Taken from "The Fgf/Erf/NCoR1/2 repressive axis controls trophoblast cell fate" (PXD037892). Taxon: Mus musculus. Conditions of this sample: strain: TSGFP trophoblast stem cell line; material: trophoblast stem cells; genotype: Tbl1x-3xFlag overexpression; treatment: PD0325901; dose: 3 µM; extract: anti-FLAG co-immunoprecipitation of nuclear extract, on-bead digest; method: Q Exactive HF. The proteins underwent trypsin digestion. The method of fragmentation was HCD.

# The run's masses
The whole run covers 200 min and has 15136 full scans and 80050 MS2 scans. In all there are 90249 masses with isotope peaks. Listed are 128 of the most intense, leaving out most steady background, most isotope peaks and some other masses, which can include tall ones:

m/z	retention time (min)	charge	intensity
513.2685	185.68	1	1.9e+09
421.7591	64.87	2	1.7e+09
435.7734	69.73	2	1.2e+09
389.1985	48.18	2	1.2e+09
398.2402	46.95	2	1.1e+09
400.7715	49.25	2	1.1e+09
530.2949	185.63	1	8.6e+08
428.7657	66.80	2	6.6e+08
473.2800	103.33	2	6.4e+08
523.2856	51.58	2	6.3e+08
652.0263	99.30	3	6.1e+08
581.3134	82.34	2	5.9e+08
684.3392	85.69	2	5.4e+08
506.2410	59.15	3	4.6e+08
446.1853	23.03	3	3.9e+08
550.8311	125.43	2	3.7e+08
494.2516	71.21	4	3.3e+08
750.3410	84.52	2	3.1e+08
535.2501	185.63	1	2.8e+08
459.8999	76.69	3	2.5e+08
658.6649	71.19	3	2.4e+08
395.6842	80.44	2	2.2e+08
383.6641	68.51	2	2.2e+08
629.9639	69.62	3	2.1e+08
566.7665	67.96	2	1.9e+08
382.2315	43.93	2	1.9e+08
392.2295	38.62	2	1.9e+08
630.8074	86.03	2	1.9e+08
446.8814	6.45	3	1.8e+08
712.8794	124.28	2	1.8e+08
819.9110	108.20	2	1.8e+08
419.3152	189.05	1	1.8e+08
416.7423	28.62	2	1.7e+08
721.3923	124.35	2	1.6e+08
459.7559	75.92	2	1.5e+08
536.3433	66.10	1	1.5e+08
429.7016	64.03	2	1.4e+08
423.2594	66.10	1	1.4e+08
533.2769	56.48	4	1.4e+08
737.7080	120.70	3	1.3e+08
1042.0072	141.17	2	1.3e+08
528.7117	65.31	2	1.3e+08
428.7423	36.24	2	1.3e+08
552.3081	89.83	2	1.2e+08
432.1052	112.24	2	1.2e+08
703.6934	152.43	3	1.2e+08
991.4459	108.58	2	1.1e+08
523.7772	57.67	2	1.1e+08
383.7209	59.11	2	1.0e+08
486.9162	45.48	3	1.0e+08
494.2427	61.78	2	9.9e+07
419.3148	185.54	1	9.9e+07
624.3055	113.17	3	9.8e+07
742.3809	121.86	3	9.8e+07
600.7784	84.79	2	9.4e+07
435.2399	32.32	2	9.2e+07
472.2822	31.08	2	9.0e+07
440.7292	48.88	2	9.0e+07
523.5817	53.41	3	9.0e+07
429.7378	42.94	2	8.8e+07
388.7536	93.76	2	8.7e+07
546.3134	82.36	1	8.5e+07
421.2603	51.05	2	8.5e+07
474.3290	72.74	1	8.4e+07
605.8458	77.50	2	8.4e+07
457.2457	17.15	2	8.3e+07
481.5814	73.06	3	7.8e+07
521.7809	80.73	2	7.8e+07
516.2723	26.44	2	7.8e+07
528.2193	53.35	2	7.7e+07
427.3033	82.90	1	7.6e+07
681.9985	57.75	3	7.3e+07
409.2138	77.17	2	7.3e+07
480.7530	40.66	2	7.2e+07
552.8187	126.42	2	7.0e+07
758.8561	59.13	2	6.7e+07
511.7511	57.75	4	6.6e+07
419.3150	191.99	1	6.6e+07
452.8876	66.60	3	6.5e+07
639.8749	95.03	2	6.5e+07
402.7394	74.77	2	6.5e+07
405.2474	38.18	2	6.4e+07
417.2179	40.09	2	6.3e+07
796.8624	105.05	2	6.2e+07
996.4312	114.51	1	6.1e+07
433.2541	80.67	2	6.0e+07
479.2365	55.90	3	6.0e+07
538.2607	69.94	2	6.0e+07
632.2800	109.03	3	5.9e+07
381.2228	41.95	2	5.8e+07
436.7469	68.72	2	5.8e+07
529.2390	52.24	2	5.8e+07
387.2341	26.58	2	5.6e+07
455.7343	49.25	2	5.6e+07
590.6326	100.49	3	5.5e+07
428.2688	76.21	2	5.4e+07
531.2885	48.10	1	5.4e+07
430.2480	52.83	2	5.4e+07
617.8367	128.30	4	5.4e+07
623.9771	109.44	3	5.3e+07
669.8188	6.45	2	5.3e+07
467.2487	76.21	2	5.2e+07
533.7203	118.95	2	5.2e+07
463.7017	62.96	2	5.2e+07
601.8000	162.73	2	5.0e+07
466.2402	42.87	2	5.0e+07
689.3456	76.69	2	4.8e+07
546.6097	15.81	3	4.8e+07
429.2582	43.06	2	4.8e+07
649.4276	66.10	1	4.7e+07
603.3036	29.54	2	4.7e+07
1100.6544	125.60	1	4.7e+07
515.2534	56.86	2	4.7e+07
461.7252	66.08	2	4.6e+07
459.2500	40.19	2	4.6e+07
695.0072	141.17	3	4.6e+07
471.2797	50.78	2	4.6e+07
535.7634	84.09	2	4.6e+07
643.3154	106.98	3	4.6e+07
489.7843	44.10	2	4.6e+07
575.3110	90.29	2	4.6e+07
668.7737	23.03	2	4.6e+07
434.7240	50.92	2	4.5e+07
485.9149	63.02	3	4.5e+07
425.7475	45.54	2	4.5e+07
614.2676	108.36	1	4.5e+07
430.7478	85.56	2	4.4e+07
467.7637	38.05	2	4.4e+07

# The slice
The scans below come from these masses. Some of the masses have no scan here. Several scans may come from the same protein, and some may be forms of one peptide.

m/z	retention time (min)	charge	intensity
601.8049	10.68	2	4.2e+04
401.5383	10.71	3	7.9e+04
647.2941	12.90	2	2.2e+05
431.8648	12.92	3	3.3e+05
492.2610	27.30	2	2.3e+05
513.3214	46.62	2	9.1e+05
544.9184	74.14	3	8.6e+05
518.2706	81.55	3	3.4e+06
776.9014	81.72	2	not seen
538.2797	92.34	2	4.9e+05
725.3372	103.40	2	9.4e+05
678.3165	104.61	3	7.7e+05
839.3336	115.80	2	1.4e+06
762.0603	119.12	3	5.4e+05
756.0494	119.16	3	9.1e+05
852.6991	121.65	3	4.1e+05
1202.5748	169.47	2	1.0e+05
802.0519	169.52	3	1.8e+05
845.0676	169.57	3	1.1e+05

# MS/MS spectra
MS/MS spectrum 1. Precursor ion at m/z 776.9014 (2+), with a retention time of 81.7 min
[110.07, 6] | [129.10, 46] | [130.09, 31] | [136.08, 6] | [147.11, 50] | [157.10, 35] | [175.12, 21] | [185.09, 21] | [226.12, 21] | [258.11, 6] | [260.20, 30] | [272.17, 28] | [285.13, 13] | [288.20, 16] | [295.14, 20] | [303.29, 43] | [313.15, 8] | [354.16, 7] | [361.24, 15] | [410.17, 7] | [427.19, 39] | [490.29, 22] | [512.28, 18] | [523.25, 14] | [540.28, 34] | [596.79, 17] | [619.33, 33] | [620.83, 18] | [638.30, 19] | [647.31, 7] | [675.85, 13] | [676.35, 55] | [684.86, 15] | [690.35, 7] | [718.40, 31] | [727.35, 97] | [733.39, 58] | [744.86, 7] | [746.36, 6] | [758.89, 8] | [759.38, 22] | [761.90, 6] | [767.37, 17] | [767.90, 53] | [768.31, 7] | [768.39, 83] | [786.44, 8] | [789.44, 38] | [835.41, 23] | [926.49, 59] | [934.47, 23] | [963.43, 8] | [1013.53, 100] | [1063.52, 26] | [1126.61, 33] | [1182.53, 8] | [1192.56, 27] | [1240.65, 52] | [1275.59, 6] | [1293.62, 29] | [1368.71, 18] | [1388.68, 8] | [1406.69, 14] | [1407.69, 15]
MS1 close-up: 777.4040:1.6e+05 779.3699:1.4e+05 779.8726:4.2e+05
Peak labels:
147.11,y1
260.20,y2
361.24,y3
490.29,y4
619.33,y5
718.40,y6
789.44,y7
926.49,y8
1013.53,y9
1126.61,y10
1240.65,y11
620.83,y11++
1368.71,y12
684.86,y12++
733.39,y13++
185.09,b2
313.15,b3
427.19,b4
540.28,b5
835.41,b8
934.47,b9
1063.52,b10
1192.56,b11
596.79,b11++
1293.62,b12
647.31,b12++
1406.69,b13
129.10,y1-H2O
130.09,y1-NH3
675.85,y12-H2O++
676.35,y12-NH3++
295.14,b3-H2O
410.17,b4-NH3
523.25,b5-NH3
746.36,b7-H2O
1275.59,b12-H2O
638.30,b12-H2O++
1388.68,b13-H2O
157.10,a2
512.28,a5
767.90,precursor-H2O++
768.39,precursor-NH3++
226.12,int PQ
110.07,H immonium
1407.69,b13 13C
Top hit: SPQNLSHAVEETLK (very high)
Source protein: a variant or close relative of Symplekin (Sympk, Q80X82)

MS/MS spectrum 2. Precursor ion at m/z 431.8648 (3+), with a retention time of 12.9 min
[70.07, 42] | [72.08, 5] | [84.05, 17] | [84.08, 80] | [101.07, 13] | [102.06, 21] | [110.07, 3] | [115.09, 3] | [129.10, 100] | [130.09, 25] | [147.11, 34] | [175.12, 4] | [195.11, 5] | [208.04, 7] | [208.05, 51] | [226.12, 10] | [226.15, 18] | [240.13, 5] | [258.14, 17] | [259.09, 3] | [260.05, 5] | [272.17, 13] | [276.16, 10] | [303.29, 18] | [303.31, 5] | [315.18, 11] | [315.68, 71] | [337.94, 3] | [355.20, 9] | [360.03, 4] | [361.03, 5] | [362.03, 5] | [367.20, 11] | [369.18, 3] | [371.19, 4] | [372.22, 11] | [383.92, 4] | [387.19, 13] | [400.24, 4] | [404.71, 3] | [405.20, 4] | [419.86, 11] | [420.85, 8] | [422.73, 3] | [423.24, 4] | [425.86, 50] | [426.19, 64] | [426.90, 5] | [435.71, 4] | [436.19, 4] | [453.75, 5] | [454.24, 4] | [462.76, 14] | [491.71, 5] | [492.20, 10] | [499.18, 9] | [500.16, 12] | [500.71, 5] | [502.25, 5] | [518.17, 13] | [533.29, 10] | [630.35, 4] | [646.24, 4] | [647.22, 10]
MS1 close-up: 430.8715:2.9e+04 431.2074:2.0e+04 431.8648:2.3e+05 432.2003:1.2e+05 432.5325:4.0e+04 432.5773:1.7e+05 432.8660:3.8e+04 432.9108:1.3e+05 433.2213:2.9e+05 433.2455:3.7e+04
Peak labels:
147.11,y1
276.16,y2
405.20,y3
533.29,y4
630.35,y5
315.68,y5++
129.10,y1-H2O
130.09,y1-NH3
258.14,y2-H2O
387.19,y3-H2O
371.19,y6-H2O++
435.71,y7-H2O++
260.05,b2-H2O
518.17,b4-NH3
647.22,b5-NH3
436.19,b7-H2O++
500.71,b8-H2O++
101.07,a1
425.86,precursor-H2O+++
426.19,precursor-NH3+++
226.15,int PK
259.09,int EE
355.20,int EPK
70.07,P immonium
84.05,E-H2O immonium
84.08,K-NH3 immonium
102.06,E immonium
Top hit: QC[Methylthio]KEEPKEEK (very high)
Source protein: Symplekin (Sympk, Q80X82)

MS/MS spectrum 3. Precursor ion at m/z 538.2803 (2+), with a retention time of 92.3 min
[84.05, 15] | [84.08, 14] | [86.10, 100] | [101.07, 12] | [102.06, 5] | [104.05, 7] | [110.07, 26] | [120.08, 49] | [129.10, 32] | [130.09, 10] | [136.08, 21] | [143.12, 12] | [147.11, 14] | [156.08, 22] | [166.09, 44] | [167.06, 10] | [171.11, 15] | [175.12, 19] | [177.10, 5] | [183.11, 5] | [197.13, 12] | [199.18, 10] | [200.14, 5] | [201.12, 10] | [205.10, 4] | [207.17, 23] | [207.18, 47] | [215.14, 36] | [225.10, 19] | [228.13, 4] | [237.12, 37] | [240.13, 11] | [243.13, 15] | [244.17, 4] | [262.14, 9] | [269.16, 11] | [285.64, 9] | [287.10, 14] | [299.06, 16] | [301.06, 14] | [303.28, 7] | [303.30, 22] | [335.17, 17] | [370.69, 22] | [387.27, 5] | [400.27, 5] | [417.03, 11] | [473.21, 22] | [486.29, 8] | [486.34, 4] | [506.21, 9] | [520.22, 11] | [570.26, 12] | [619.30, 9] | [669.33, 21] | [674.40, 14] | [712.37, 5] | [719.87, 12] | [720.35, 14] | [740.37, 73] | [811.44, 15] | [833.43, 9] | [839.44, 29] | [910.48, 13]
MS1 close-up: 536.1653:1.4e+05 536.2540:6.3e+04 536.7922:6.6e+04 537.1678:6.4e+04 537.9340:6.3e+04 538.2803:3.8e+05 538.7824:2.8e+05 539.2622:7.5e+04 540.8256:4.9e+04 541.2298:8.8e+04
Peak labels: none
Top hit: no peptide assigned

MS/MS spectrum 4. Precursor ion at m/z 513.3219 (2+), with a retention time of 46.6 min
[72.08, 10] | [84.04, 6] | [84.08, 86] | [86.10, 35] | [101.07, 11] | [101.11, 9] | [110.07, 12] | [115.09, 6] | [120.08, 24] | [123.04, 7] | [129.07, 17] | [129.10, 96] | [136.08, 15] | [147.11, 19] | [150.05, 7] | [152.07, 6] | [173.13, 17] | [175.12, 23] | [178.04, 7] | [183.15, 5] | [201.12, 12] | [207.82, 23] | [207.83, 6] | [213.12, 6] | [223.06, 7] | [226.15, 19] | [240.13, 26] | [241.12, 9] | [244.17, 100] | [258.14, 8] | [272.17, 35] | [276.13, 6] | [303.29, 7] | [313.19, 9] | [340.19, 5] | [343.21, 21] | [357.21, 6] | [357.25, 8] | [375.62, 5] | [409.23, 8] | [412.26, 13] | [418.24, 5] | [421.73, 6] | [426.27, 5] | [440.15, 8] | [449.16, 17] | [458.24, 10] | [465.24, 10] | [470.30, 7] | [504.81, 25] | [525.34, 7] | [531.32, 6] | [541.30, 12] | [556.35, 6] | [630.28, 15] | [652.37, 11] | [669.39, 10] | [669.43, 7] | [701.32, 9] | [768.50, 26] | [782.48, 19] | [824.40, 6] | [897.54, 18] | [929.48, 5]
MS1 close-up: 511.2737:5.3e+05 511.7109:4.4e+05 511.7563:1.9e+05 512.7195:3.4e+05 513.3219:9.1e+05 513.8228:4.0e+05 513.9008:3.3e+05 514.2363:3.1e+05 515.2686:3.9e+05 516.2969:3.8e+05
Peak labels:
147.11,y1
244.17,y2
357.25,y3
556.35,y5
669.43,y6
768.50,y7
897.54,y8
258.14,b2
357.21,b3
470.30,b4
669.39,b6
782.48,b7
129.10,y1-H2O
226.15,y2-H2O
240.13,b2-H2O
241.12,b2-NH3
340.19,b3-NH3
652.37,b6-NH3
101.11,a1
504.81,precursor-NH3++
313.19,int IQA
412.26,int VIQA
426.27,int IQAL
72.08,V immonium
84.04,E-H2O immonium
84.08,K-NH3 immonium
86.10,L/I immonium
101.07,Q immonium
Top hit: KEVIQALPK (very high)
Source protein: Symplekin (Sympk, Q80X82)

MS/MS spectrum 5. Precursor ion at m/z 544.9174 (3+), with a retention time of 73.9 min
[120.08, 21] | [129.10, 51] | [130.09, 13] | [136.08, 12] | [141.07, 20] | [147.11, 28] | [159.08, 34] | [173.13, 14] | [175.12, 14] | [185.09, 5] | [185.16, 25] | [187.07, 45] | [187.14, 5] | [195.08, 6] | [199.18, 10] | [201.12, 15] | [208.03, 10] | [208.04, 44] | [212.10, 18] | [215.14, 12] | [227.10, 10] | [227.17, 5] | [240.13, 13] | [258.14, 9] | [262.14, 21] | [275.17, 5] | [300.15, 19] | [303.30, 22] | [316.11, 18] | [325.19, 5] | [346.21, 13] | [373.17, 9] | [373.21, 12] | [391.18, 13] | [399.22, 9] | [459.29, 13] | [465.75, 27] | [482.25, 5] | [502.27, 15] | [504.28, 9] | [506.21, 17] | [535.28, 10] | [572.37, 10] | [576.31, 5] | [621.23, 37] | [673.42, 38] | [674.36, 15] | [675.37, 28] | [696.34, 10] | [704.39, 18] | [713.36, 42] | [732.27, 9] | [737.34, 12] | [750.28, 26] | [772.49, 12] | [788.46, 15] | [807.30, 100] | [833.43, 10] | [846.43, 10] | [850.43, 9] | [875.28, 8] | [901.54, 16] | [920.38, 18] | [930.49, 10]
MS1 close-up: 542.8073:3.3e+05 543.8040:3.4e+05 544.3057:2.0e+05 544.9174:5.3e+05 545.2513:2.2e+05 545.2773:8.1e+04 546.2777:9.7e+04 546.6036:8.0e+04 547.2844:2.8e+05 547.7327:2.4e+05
Peak labels:
147.11,y1
262.14,y2
391.18,y3
506.21,y4
621.23,y5
750.28,y6
807.30,y7
920.38,y8
502.27,b4
713.36,b6
129.10,y1-H2O
130.09,y1-NH3
373.17,y3-H2O
732.27,y6-H2O
696.34,b6-NH3
300.15,int LGE
325.19,int PNL
Top hit: MKLEPNLGEDDEDK (very high)
Source protein: Symplekin (Sympk, Q80X82)

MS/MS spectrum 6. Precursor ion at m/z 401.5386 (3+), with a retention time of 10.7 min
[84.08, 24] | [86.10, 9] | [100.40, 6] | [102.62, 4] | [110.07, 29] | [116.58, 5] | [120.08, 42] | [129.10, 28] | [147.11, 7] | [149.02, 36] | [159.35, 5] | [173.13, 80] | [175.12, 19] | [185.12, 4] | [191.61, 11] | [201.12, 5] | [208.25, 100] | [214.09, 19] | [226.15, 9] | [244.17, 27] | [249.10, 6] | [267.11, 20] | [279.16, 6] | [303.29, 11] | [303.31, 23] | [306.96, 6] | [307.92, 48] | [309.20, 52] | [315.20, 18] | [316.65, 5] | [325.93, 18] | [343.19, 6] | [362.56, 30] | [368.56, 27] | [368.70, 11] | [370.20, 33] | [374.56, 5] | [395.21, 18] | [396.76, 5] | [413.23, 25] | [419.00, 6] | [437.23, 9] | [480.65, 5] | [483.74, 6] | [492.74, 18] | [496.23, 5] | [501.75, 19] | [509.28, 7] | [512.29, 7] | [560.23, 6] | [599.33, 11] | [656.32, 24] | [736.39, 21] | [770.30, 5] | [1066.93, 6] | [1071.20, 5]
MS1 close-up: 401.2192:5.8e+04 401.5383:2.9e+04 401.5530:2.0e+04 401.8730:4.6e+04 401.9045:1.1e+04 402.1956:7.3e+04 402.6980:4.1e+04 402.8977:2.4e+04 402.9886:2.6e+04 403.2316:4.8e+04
Peak labels:
175.12,y1
413.23,y3
512.29,y4
599.33,y5
736.39,y6
368.70,y6++
437.23,y7++
501.75,y8++
201.12,b2
395.21,y3-H2O
492.74,y8-H2O++
173.13,a2
86.10,L/I immonium
110.07,H immonium
Top hit: SLEHHSVTHR (very high)
Source protein: Zinc finger protein 646 (Zfp646, Q6NV66)

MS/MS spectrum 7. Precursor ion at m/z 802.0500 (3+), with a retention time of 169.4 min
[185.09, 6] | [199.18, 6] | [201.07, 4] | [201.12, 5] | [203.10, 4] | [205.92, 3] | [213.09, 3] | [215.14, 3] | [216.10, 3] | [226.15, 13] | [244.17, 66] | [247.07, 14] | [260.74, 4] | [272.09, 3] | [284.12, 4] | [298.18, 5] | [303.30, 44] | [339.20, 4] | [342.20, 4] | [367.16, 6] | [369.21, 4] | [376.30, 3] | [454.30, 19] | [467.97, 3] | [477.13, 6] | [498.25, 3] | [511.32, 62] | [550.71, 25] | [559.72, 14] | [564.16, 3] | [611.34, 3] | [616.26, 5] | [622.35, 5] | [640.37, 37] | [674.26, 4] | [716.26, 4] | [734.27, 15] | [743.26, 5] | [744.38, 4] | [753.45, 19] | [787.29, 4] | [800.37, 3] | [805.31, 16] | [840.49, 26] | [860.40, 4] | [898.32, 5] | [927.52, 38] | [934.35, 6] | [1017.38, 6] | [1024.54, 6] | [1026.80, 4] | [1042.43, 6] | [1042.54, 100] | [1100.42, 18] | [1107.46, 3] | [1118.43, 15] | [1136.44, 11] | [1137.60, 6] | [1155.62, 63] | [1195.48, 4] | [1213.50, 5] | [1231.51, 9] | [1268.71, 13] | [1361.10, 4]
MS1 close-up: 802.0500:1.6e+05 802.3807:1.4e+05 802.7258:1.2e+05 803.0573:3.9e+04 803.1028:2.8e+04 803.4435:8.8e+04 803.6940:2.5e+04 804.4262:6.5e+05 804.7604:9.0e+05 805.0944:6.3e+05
Peak labels:
244.17,y2
454.30,y4
511.32,y5
640.37,y6
753.45,y7
840.49,y8
927.52,y9
1042.54,y10
1155.62,y11
1268.71,y12
247.07,b2
477.13,b4
564.16,b5
734.27,b7
805.31,b8
934.35,b9
1136.44,b11
226.15,y2-H2O
622.35,y6-H2O
1024.54,y10-H2O
716.26,b7-H2O
787.29,b8-H2O
1017.38,b10-H2O
1118.43,b11-H2O
1231.51,b12-H2O
185.09,int TT-H2O
201.12,int SL
203.10,int TT
215.14,int TL
284.12,int EGP
342.20,int LLD
Top hit: MDDDSGLAETTLLDSSLEGPLPK (very high)
Source protein: Symplekin (Sympk, Q80X82)

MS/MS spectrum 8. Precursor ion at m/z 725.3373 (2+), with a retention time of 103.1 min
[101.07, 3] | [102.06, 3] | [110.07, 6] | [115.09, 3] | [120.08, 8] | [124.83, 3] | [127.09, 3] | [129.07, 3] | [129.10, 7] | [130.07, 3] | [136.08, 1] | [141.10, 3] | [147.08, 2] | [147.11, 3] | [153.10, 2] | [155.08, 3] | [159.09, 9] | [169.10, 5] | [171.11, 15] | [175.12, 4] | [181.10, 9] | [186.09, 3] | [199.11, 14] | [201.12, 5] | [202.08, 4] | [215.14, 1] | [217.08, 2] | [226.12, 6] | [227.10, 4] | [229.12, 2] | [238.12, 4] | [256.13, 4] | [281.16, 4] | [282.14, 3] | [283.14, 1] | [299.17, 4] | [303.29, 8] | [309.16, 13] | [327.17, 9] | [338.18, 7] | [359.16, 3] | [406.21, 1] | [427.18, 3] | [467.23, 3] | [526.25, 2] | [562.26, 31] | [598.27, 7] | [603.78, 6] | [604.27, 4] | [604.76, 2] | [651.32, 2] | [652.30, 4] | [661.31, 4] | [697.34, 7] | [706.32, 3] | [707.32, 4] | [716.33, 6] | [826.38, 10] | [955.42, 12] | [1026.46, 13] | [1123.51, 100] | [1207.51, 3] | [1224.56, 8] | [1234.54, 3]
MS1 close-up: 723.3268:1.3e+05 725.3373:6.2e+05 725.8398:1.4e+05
Peak labels:
175.12,y1
338.18,y2
467.23,y3
598.27,y4
697.34,y5
826.38,y6
955.42,y7
1026.46,y8
1123.51,y9
562.26,y9++
1224.56,y10
661.31,y11++
129.07,b2
226.12,b3
327.17,b4
603.78,y10-H2O++
604.27,y10-NH3++
652.30,y11-H2O++
309.16,b4-H2O
406.21,b5-H2O
101.07,a2
299.17,a4
716.33,precursor-H2O++
127.09,int GP-CO
141.10,int PA-CO
155.08,int GP
169.10,int PA
171.11,int PT-CO
181.10,int PT-H2O
199.11,int PT
201.12,int EV-CO
229.12,int EV
238.12,int GPT-H2O
256.13,int GPT
427.18,int PAEE
526.25,int PAEEV
102.06,E immonium
136.08,Y immonium
Top hit: AGPTPAEEVMEYR (very high)
Source protein: Symplekin (Sympk, Q80X82)

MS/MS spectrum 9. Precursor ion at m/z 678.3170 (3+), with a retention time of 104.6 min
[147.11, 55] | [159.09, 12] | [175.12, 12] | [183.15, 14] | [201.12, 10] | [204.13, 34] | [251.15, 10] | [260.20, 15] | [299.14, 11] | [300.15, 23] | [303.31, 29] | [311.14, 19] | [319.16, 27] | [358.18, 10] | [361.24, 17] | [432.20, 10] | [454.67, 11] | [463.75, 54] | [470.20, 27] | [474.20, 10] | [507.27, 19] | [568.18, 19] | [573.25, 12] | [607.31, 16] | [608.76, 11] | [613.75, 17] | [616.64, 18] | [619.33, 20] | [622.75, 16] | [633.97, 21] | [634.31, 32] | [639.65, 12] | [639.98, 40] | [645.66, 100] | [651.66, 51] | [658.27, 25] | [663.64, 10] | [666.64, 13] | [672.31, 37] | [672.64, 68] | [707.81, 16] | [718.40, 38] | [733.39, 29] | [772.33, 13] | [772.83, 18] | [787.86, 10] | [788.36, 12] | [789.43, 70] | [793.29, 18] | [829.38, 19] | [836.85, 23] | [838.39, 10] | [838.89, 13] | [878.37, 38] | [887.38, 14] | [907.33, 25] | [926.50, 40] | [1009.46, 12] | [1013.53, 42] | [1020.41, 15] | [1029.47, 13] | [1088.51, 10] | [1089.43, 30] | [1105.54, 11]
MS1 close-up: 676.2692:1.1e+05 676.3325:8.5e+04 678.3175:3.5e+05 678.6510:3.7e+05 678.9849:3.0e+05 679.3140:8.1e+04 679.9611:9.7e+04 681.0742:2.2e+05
Compared with scan 1, the neutral mass is about 480.14 Da heavier. The peaks in common include scan 1's y2, y3, y5, y6, y7, y8, y9 and y13++. Shifted by that mass, divided by the ion's charge: that scan's b3 to 793.29 (b6 here), b4 to 907.33 (b7 here), b5 to 1020.41 (b8 here), b11++ to 836.85 (b14++ here), b12++ to 887.38 (b15++ here).
Peak labels:
147.11,y1
260.20,y2
361.24,y3
619.33,y5
718.40,y6
789.43,y7
926.50,y8
463.75,y8++
1013.53,y9
507.27,y9++
733.39,y13++
639.98,y16+++
568.18,b4
793.29,b6
907.33,b7
1020.41,b8
622.75,b10++
658.27,b11++
707.81,b12++
772.33,b13++
836.85,b14++
887.38,b15++
470.20,b4-H3PO4
1009.46,b9-H3PO4
1089.43,b9-H2O
613.75,b10-H2O++
787.86,b14-H3PO4++
838.39,b15-H3PO4++
878.37,b15-H2O++
645.66,precursor-H3PO4+++
672.31,precursor-H2O+++
672.64,precursor-NH3+++
201.12,int LS
300.15,int AVE
772.83,b13++ 13C
788.36,b14-H3PO4++ 13C
838.89,b15-H3PO4++ 13C
Top hit: DERS[Phospho]PQNLSHAVEETLK (high)
Source protein: a variant or close relative of Symplekin (Sympk, Q80X82)

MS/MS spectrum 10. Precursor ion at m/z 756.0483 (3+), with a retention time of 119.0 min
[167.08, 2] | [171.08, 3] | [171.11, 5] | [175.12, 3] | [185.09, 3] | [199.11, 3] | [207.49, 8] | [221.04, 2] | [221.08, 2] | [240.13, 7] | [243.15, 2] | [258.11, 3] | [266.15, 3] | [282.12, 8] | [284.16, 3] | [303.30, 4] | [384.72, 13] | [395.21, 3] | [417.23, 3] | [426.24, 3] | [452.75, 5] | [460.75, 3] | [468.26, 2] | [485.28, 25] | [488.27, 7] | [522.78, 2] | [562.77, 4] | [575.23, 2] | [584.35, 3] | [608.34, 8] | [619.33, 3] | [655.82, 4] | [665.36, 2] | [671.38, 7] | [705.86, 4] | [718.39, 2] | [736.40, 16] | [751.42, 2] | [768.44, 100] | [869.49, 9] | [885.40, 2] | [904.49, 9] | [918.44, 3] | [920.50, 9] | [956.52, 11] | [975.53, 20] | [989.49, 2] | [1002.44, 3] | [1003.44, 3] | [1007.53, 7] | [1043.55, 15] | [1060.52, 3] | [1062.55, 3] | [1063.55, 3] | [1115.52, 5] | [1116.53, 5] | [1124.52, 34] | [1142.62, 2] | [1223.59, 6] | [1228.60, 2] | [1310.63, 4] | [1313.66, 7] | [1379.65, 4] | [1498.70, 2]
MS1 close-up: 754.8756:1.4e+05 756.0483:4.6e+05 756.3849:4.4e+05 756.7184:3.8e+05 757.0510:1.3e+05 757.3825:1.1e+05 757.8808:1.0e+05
Peak labels:
175.12,y1
485.28,y5
243.15,y5++
584.35,y6
671.38,y7
768.44,y8
384.72,y8++
869.49,y9
956.52,y10
1043.55,y11
1142.62,y12
240.13,b2
608.34,b6
665.36,b7
736.40,b8
417.23,b9++
904.49,b10
452.75,b10++
975.53,b11
488.27,b11++
1124.52,b12
562.77,b12++
1223.59,b13
1310.63,b14
655.82,b14++
1498.70,b16
468.26,y5-NH3
751.42,y8-NH3
426.24,y9-H2O++
718.39,b8-H2O
1379.65,b15-H2O
167.08,int PS-H2O
171.11,int GI
185.09,int PS
199.11,int PT
221.04,int AC[Methylthio]
266.15,int PSV-H2O
284.16,int PSV
575.23,int PAAC[Methylthio]VS
Top hit: [Gln->pyro-Glu]-QKPTGIGAPAAC[Methylthio]VSSTPSVPAAAR (very high)
Source protein: Symplekin (Sympk, Q80X82)

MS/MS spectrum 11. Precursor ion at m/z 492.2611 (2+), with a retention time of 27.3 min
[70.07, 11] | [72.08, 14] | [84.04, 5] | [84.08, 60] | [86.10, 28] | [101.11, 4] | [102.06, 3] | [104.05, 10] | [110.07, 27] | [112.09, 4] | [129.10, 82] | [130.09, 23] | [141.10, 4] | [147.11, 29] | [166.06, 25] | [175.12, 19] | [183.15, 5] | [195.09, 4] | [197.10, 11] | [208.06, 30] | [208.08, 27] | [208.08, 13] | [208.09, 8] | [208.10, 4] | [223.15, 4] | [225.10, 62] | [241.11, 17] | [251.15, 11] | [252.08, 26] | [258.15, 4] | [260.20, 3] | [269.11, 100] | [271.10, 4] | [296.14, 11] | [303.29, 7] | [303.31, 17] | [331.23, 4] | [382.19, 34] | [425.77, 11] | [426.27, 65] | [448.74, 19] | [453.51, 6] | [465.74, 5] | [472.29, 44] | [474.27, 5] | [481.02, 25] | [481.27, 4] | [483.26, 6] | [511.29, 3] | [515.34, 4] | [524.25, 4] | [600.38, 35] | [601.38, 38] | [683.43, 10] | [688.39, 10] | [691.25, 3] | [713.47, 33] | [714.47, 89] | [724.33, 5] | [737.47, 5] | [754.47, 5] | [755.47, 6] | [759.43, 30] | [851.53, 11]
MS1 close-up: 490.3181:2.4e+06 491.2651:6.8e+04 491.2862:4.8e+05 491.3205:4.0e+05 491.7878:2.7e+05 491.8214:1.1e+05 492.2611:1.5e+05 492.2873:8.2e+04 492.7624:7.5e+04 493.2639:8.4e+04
Peak labels:
147.11,y1
260.20,y2
331.23,y3
688.39,y6
759.43,y7
448.74,y8++
225.10,b2
296.14,b3
524.25,b5
724.33,b7
129.10,y1-H2O
130.09,y1-NH3
197.10,a2
483.26,precursor-H2O++
72.08,V immonium
84.04,E-H2O immonium
84.08,K-NH3 immonium
86.10,L/I immonium
101.11,K immonium
102.06,E immonium
110.07,H immonium
Top hit: SHAVEEALK (very high)
Source protein: Symplekin (Sympk, Q80X82)

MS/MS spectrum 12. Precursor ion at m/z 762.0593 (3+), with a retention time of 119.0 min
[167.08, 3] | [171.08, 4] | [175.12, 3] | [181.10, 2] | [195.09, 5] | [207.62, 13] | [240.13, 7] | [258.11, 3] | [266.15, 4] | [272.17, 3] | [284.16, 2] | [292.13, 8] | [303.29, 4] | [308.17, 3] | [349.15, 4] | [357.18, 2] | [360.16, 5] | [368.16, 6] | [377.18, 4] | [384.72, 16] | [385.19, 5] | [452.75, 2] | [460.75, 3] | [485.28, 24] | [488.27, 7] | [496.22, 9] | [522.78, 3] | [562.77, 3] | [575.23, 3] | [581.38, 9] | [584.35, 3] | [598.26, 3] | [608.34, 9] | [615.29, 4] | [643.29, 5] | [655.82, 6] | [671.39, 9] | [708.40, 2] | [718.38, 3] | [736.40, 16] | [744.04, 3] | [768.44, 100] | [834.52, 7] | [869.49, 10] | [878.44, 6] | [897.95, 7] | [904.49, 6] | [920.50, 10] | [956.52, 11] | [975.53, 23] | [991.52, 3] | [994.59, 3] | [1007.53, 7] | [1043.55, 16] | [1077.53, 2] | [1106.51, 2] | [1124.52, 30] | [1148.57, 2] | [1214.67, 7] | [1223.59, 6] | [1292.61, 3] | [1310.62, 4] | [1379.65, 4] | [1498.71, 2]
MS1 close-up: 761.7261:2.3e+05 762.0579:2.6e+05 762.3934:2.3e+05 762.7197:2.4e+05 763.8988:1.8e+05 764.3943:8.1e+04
Peak labels:
175.12,y1
485.28,y5
584.35,y6
671.39,y7
768.44,y8
384.72,y8++
869.49,y9
956.52,y10
1043.55,y11
240.13,b2-NH3
608.34,b6-NH3
736.40,b8-NH3
904.49,b10-NH3
452.75,b10-NH3++
975.53,b11-NH3
488.27,b11-NH3++
1124.52,b12-NH3
562.77,b12-NH3++
1223.59,b13-NH3
1310.62,b14-NH3
655.82,b14-NH3++
1498.71,b16-NH3
266.15,int PSV-H2O
284.16,int PSV
575.23,int PAAC[Methylthio]VS
Top hit: QKPTGIGAPAAC[Methylthio]VSSTPSVPAAAR picked at isotope +1 (high)
Source protein: Symplekin (Sympk, Q80X82)

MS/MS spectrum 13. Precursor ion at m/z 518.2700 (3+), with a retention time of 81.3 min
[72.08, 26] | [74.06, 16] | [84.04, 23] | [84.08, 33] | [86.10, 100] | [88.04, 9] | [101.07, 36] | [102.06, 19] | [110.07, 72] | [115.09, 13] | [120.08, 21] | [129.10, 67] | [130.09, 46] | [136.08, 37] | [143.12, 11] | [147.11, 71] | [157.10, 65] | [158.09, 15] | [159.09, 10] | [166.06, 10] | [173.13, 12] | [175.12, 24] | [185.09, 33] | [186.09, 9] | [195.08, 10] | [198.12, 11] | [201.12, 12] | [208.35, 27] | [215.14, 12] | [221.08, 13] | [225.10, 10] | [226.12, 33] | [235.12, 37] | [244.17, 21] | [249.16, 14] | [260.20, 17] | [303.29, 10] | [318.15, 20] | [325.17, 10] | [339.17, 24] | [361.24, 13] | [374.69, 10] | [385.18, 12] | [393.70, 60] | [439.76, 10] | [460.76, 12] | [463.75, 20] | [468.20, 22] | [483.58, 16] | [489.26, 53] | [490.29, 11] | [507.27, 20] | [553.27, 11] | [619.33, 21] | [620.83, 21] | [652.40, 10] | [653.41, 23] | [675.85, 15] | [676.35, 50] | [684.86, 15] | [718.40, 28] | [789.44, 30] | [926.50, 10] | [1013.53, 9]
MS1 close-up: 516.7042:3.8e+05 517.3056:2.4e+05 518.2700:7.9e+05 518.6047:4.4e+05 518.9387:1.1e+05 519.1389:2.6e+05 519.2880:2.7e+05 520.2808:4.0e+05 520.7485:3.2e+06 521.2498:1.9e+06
Same neutral mass as scan 1, in a different charge state and at about the same time. Recurring here: scan 1's y4, y5, y6, y7, y8, y9, y11++ and y12++.
Peak labels:
147.11,y1
74.06,y1++
260.20,y2
361.24,y3
490.29,y4
619.33,y5
718.40,y6
789.44,y7
926.50,y8
463.75,y8++
1013.53,y9
507.27,y9++
620.83,y11++
684.86,y12++
489.26,y13+++
185.09,b2
129.10,y1-H2O
130.09,y1-NH3
675.85,y12-H2O++
676.35,y12-NH3++
157.10,a2
173.13,int LS-CO
198.12,int PQ-CO
201.12,int LS
215.14,int TL
225.10,int SH
226.12,int PQ
72.08,V immonium
84.04,E-H2O immonium
84.08,K-NH3 immonium
86.10,L/I immonium
101.07,Q immonium
102.06,E immonium
110.07,H immonium
Top hit: SPQNLSHAVEETLK (very high)
Source protein: a variant or close relative of Symplekin (Sympk, Q80X82)

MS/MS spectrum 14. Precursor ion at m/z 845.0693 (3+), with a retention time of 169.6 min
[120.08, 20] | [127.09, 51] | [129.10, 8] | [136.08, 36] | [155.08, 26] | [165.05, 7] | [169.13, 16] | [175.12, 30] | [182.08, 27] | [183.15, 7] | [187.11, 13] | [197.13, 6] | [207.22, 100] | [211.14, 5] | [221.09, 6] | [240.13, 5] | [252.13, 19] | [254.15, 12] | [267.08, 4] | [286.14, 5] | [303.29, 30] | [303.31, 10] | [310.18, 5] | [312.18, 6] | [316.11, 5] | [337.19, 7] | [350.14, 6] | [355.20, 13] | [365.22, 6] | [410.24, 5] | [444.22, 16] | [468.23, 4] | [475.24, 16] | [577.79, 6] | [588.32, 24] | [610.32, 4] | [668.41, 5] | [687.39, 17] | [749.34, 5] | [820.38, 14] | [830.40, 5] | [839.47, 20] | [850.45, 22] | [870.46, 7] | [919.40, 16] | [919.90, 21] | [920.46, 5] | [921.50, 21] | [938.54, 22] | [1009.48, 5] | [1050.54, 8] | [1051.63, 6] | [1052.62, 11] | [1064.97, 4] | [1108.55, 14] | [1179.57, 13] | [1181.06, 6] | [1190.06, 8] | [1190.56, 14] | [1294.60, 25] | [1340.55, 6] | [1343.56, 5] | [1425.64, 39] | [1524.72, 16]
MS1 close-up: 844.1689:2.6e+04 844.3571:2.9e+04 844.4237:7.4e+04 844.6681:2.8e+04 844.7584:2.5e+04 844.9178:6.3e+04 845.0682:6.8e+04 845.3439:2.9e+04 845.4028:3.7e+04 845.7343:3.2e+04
Peak labels:
175.12,y1
312.18,y2
475.24,y3
588.32,y4
687.39,y5
850.45,y6
921.50,y7
1050.54,y8
1179.57,y9
1294.60,y10
1425.64,y11
1524.72,y12
1190.06,y20++
155.08,b2
252.13,b3
365.22,b4
1009.48,b10
1108.55,b11
1181.06,y20-H2O++
749.34,b8-H2O
127.09,a2
183.15,int PL-CO
211.14,int PL
316.11,int EGE
136.08,Y immonium
1190.56,y20++ 13C
Top hit: GPPLSEGEELVMDEEAYVLYHR (very high)
Source protein: Glutamate-rich WD repeat-containing protein 1 (Grwd1, Q810D6)

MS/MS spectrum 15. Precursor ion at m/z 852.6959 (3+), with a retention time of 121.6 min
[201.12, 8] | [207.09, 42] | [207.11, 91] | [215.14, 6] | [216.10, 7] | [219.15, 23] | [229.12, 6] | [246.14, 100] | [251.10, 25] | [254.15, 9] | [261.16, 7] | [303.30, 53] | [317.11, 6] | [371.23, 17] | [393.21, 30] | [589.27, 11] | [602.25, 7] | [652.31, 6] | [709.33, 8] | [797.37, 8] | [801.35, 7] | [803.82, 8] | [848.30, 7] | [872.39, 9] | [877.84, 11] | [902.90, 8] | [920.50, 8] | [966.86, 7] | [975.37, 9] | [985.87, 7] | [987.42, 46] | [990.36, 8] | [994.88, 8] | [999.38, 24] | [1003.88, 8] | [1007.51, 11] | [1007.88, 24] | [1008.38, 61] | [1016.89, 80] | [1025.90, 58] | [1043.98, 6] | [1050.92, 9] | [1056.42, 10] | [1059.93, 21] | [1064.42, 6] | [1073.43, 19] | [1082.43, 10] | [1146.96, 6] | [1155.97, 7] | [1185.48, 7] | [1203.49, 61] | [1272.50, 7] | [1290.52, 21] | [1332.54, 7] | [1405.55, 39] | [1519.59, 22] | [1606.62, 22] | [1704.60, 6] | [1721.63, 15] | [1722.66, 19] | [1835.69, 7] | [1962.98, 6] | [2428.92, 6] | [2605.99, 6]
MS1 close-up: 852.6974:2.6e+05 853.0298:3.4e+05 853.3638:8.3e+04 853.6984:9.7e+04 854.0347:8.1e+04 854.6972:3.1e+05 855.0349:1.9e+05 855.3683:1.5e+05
Peak labels:
246.14,y2
393.21,y3
589.27,b5
801.35,b7
872.39,b8
987.42,b9
1203.49,b11
602.25,b11++
1290.52,b12
1405.55,b13
1519.59,b14
1606.62,b15
803.82,b15++
1721.63,b16
1835.69,b17
975.37,b18++
1025.90,b19++
1082.43,b20++
1155.97,b21++
229.12,y2-NH3
1185.48,b11-H2O
1272.50,b12-H2O
966.86,b18-NH3++
1016.89,b19-H2O++
1073.43,b20-H2O++
1146.96,b21-H2O++
251.10,a2
215.14,int TI
216.10,int NT
261.16,int IF
317.11,int SDN
Top hit: DYGPRPDADSESDNSDNNTIFVQ (very high)
Source protein: TAF15 RNA polymerase II, TATA box binding protein (TBP)-associated factor (Taf15, Q8BQ46)

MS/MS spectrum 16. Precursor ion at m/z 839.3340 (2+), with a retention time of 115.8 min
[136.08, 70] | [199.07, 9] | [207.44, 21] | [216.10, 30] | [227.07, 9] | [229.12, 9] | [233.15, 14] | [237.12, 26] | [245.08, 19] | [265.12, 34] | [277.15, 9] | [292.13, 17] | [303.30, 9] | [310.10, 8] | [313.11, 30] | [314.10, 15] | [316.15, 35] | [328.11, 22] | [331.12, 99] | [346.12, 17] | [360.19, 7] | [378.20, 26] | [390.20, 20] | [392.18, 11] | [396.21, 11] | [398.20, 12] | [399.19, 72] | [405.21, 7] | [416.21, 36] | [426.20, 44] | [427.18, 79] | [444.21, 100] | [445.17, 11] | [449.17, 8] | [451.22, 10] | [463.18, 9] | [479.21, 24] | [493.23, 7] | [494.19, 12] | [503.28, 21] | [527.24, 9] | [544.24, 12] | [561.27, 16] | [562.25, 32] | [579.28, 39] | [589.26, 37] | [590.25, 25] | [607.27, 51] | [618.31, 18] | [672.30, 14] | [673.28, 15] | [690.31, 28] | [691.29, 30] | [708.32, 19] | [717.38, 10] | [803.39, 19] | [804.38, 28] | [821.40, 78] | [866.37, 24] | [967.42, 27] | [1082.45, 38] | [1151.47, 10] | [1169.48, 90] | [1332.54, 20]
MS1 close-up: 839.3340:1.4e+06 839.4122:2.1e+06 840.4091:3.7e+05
Peak labels:
390.20,y4
503.28,y5
618.31,y6
717.38,y7
866.37,y8
967.42,y9
1082.45,y10
1169.48,y11
1332.54,y12
245.08,b2
346.12,b3
316.15,y3-NH3
1151.47,y11-H2O
227.07,b2-H2O
328.11,b3-H2O
136.08,Y immonium
Top hit: EDTYSDTC[Methylthio]VDLGGEK (very high)
Source protein: Nuclear pore complex protein Nup133 (Nup133, Q8R0G9)

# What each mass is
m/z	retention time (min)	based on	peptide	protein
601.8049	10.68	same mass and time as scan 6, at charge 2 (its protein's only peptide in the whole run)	SLEHHSVTHR	Zfp646 (rests on one peptide)
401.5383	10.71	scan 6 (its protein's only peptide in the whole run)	SLEHHSVTHR	Zfp646 (rests on one peptide)
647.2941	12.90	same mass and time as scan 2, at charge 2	QC[Methylthio]KEEPKEEK	Sympk
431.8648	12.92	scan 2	QC[Methylthio]KEEPKEEK	Sympk
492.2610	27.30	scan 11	SHAVEEALK	Sympk
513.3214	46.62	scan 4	KEVIQALPK	Sympk
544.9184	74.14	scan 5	MKLEPNLGEDDEDK	Sympk
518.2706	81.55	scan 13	SPQNLSHAVEETLK	a variant or close relative of Sympk
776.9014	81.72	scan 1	SPQNLSHAVEETLK	a variant or close relative of Sympk
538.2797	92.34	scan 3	unknown	-
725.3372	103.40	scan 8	AGPTPAEEVMEYR	Sympk
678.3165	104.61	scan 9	DERS[Phospho]PQNLSHAVEETLK	a variant or close relative of Sympk
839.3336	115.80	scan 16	EDTYSDTC[Methylthio]VDLGGEK	Nup133
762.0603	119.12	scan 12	QKPTGIGAPAAC[Methylthio]VSSTPSVPAAAR picked at isotope +1	Sympk
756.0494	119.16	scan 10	[Gln->pyro-Glu]-QKPTGIGAPAAC[Methylthio]VSSTPSVPAAAR	Sympk
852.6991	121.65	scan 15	DYGPRPDADSESDNSDNNTIFVQ	Taf15
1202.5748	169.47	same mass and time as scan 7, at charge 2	MDDDSGLAETTLLDSSLEGPLPK	Sympk
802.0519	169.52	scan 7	MDDDSGLAETTLLDSSLEGPLPK	Sympk
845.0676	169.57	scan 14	GPPLSEGEELVMDEEAYVLYHR	Grwd1

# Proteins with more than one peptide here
- Scans 1, 2, 4, 5, 7, 8, 9, 10, 11, 12 and 13: 9 peptides of Symplekin (Sympk, Q80X82) or of its close relatives.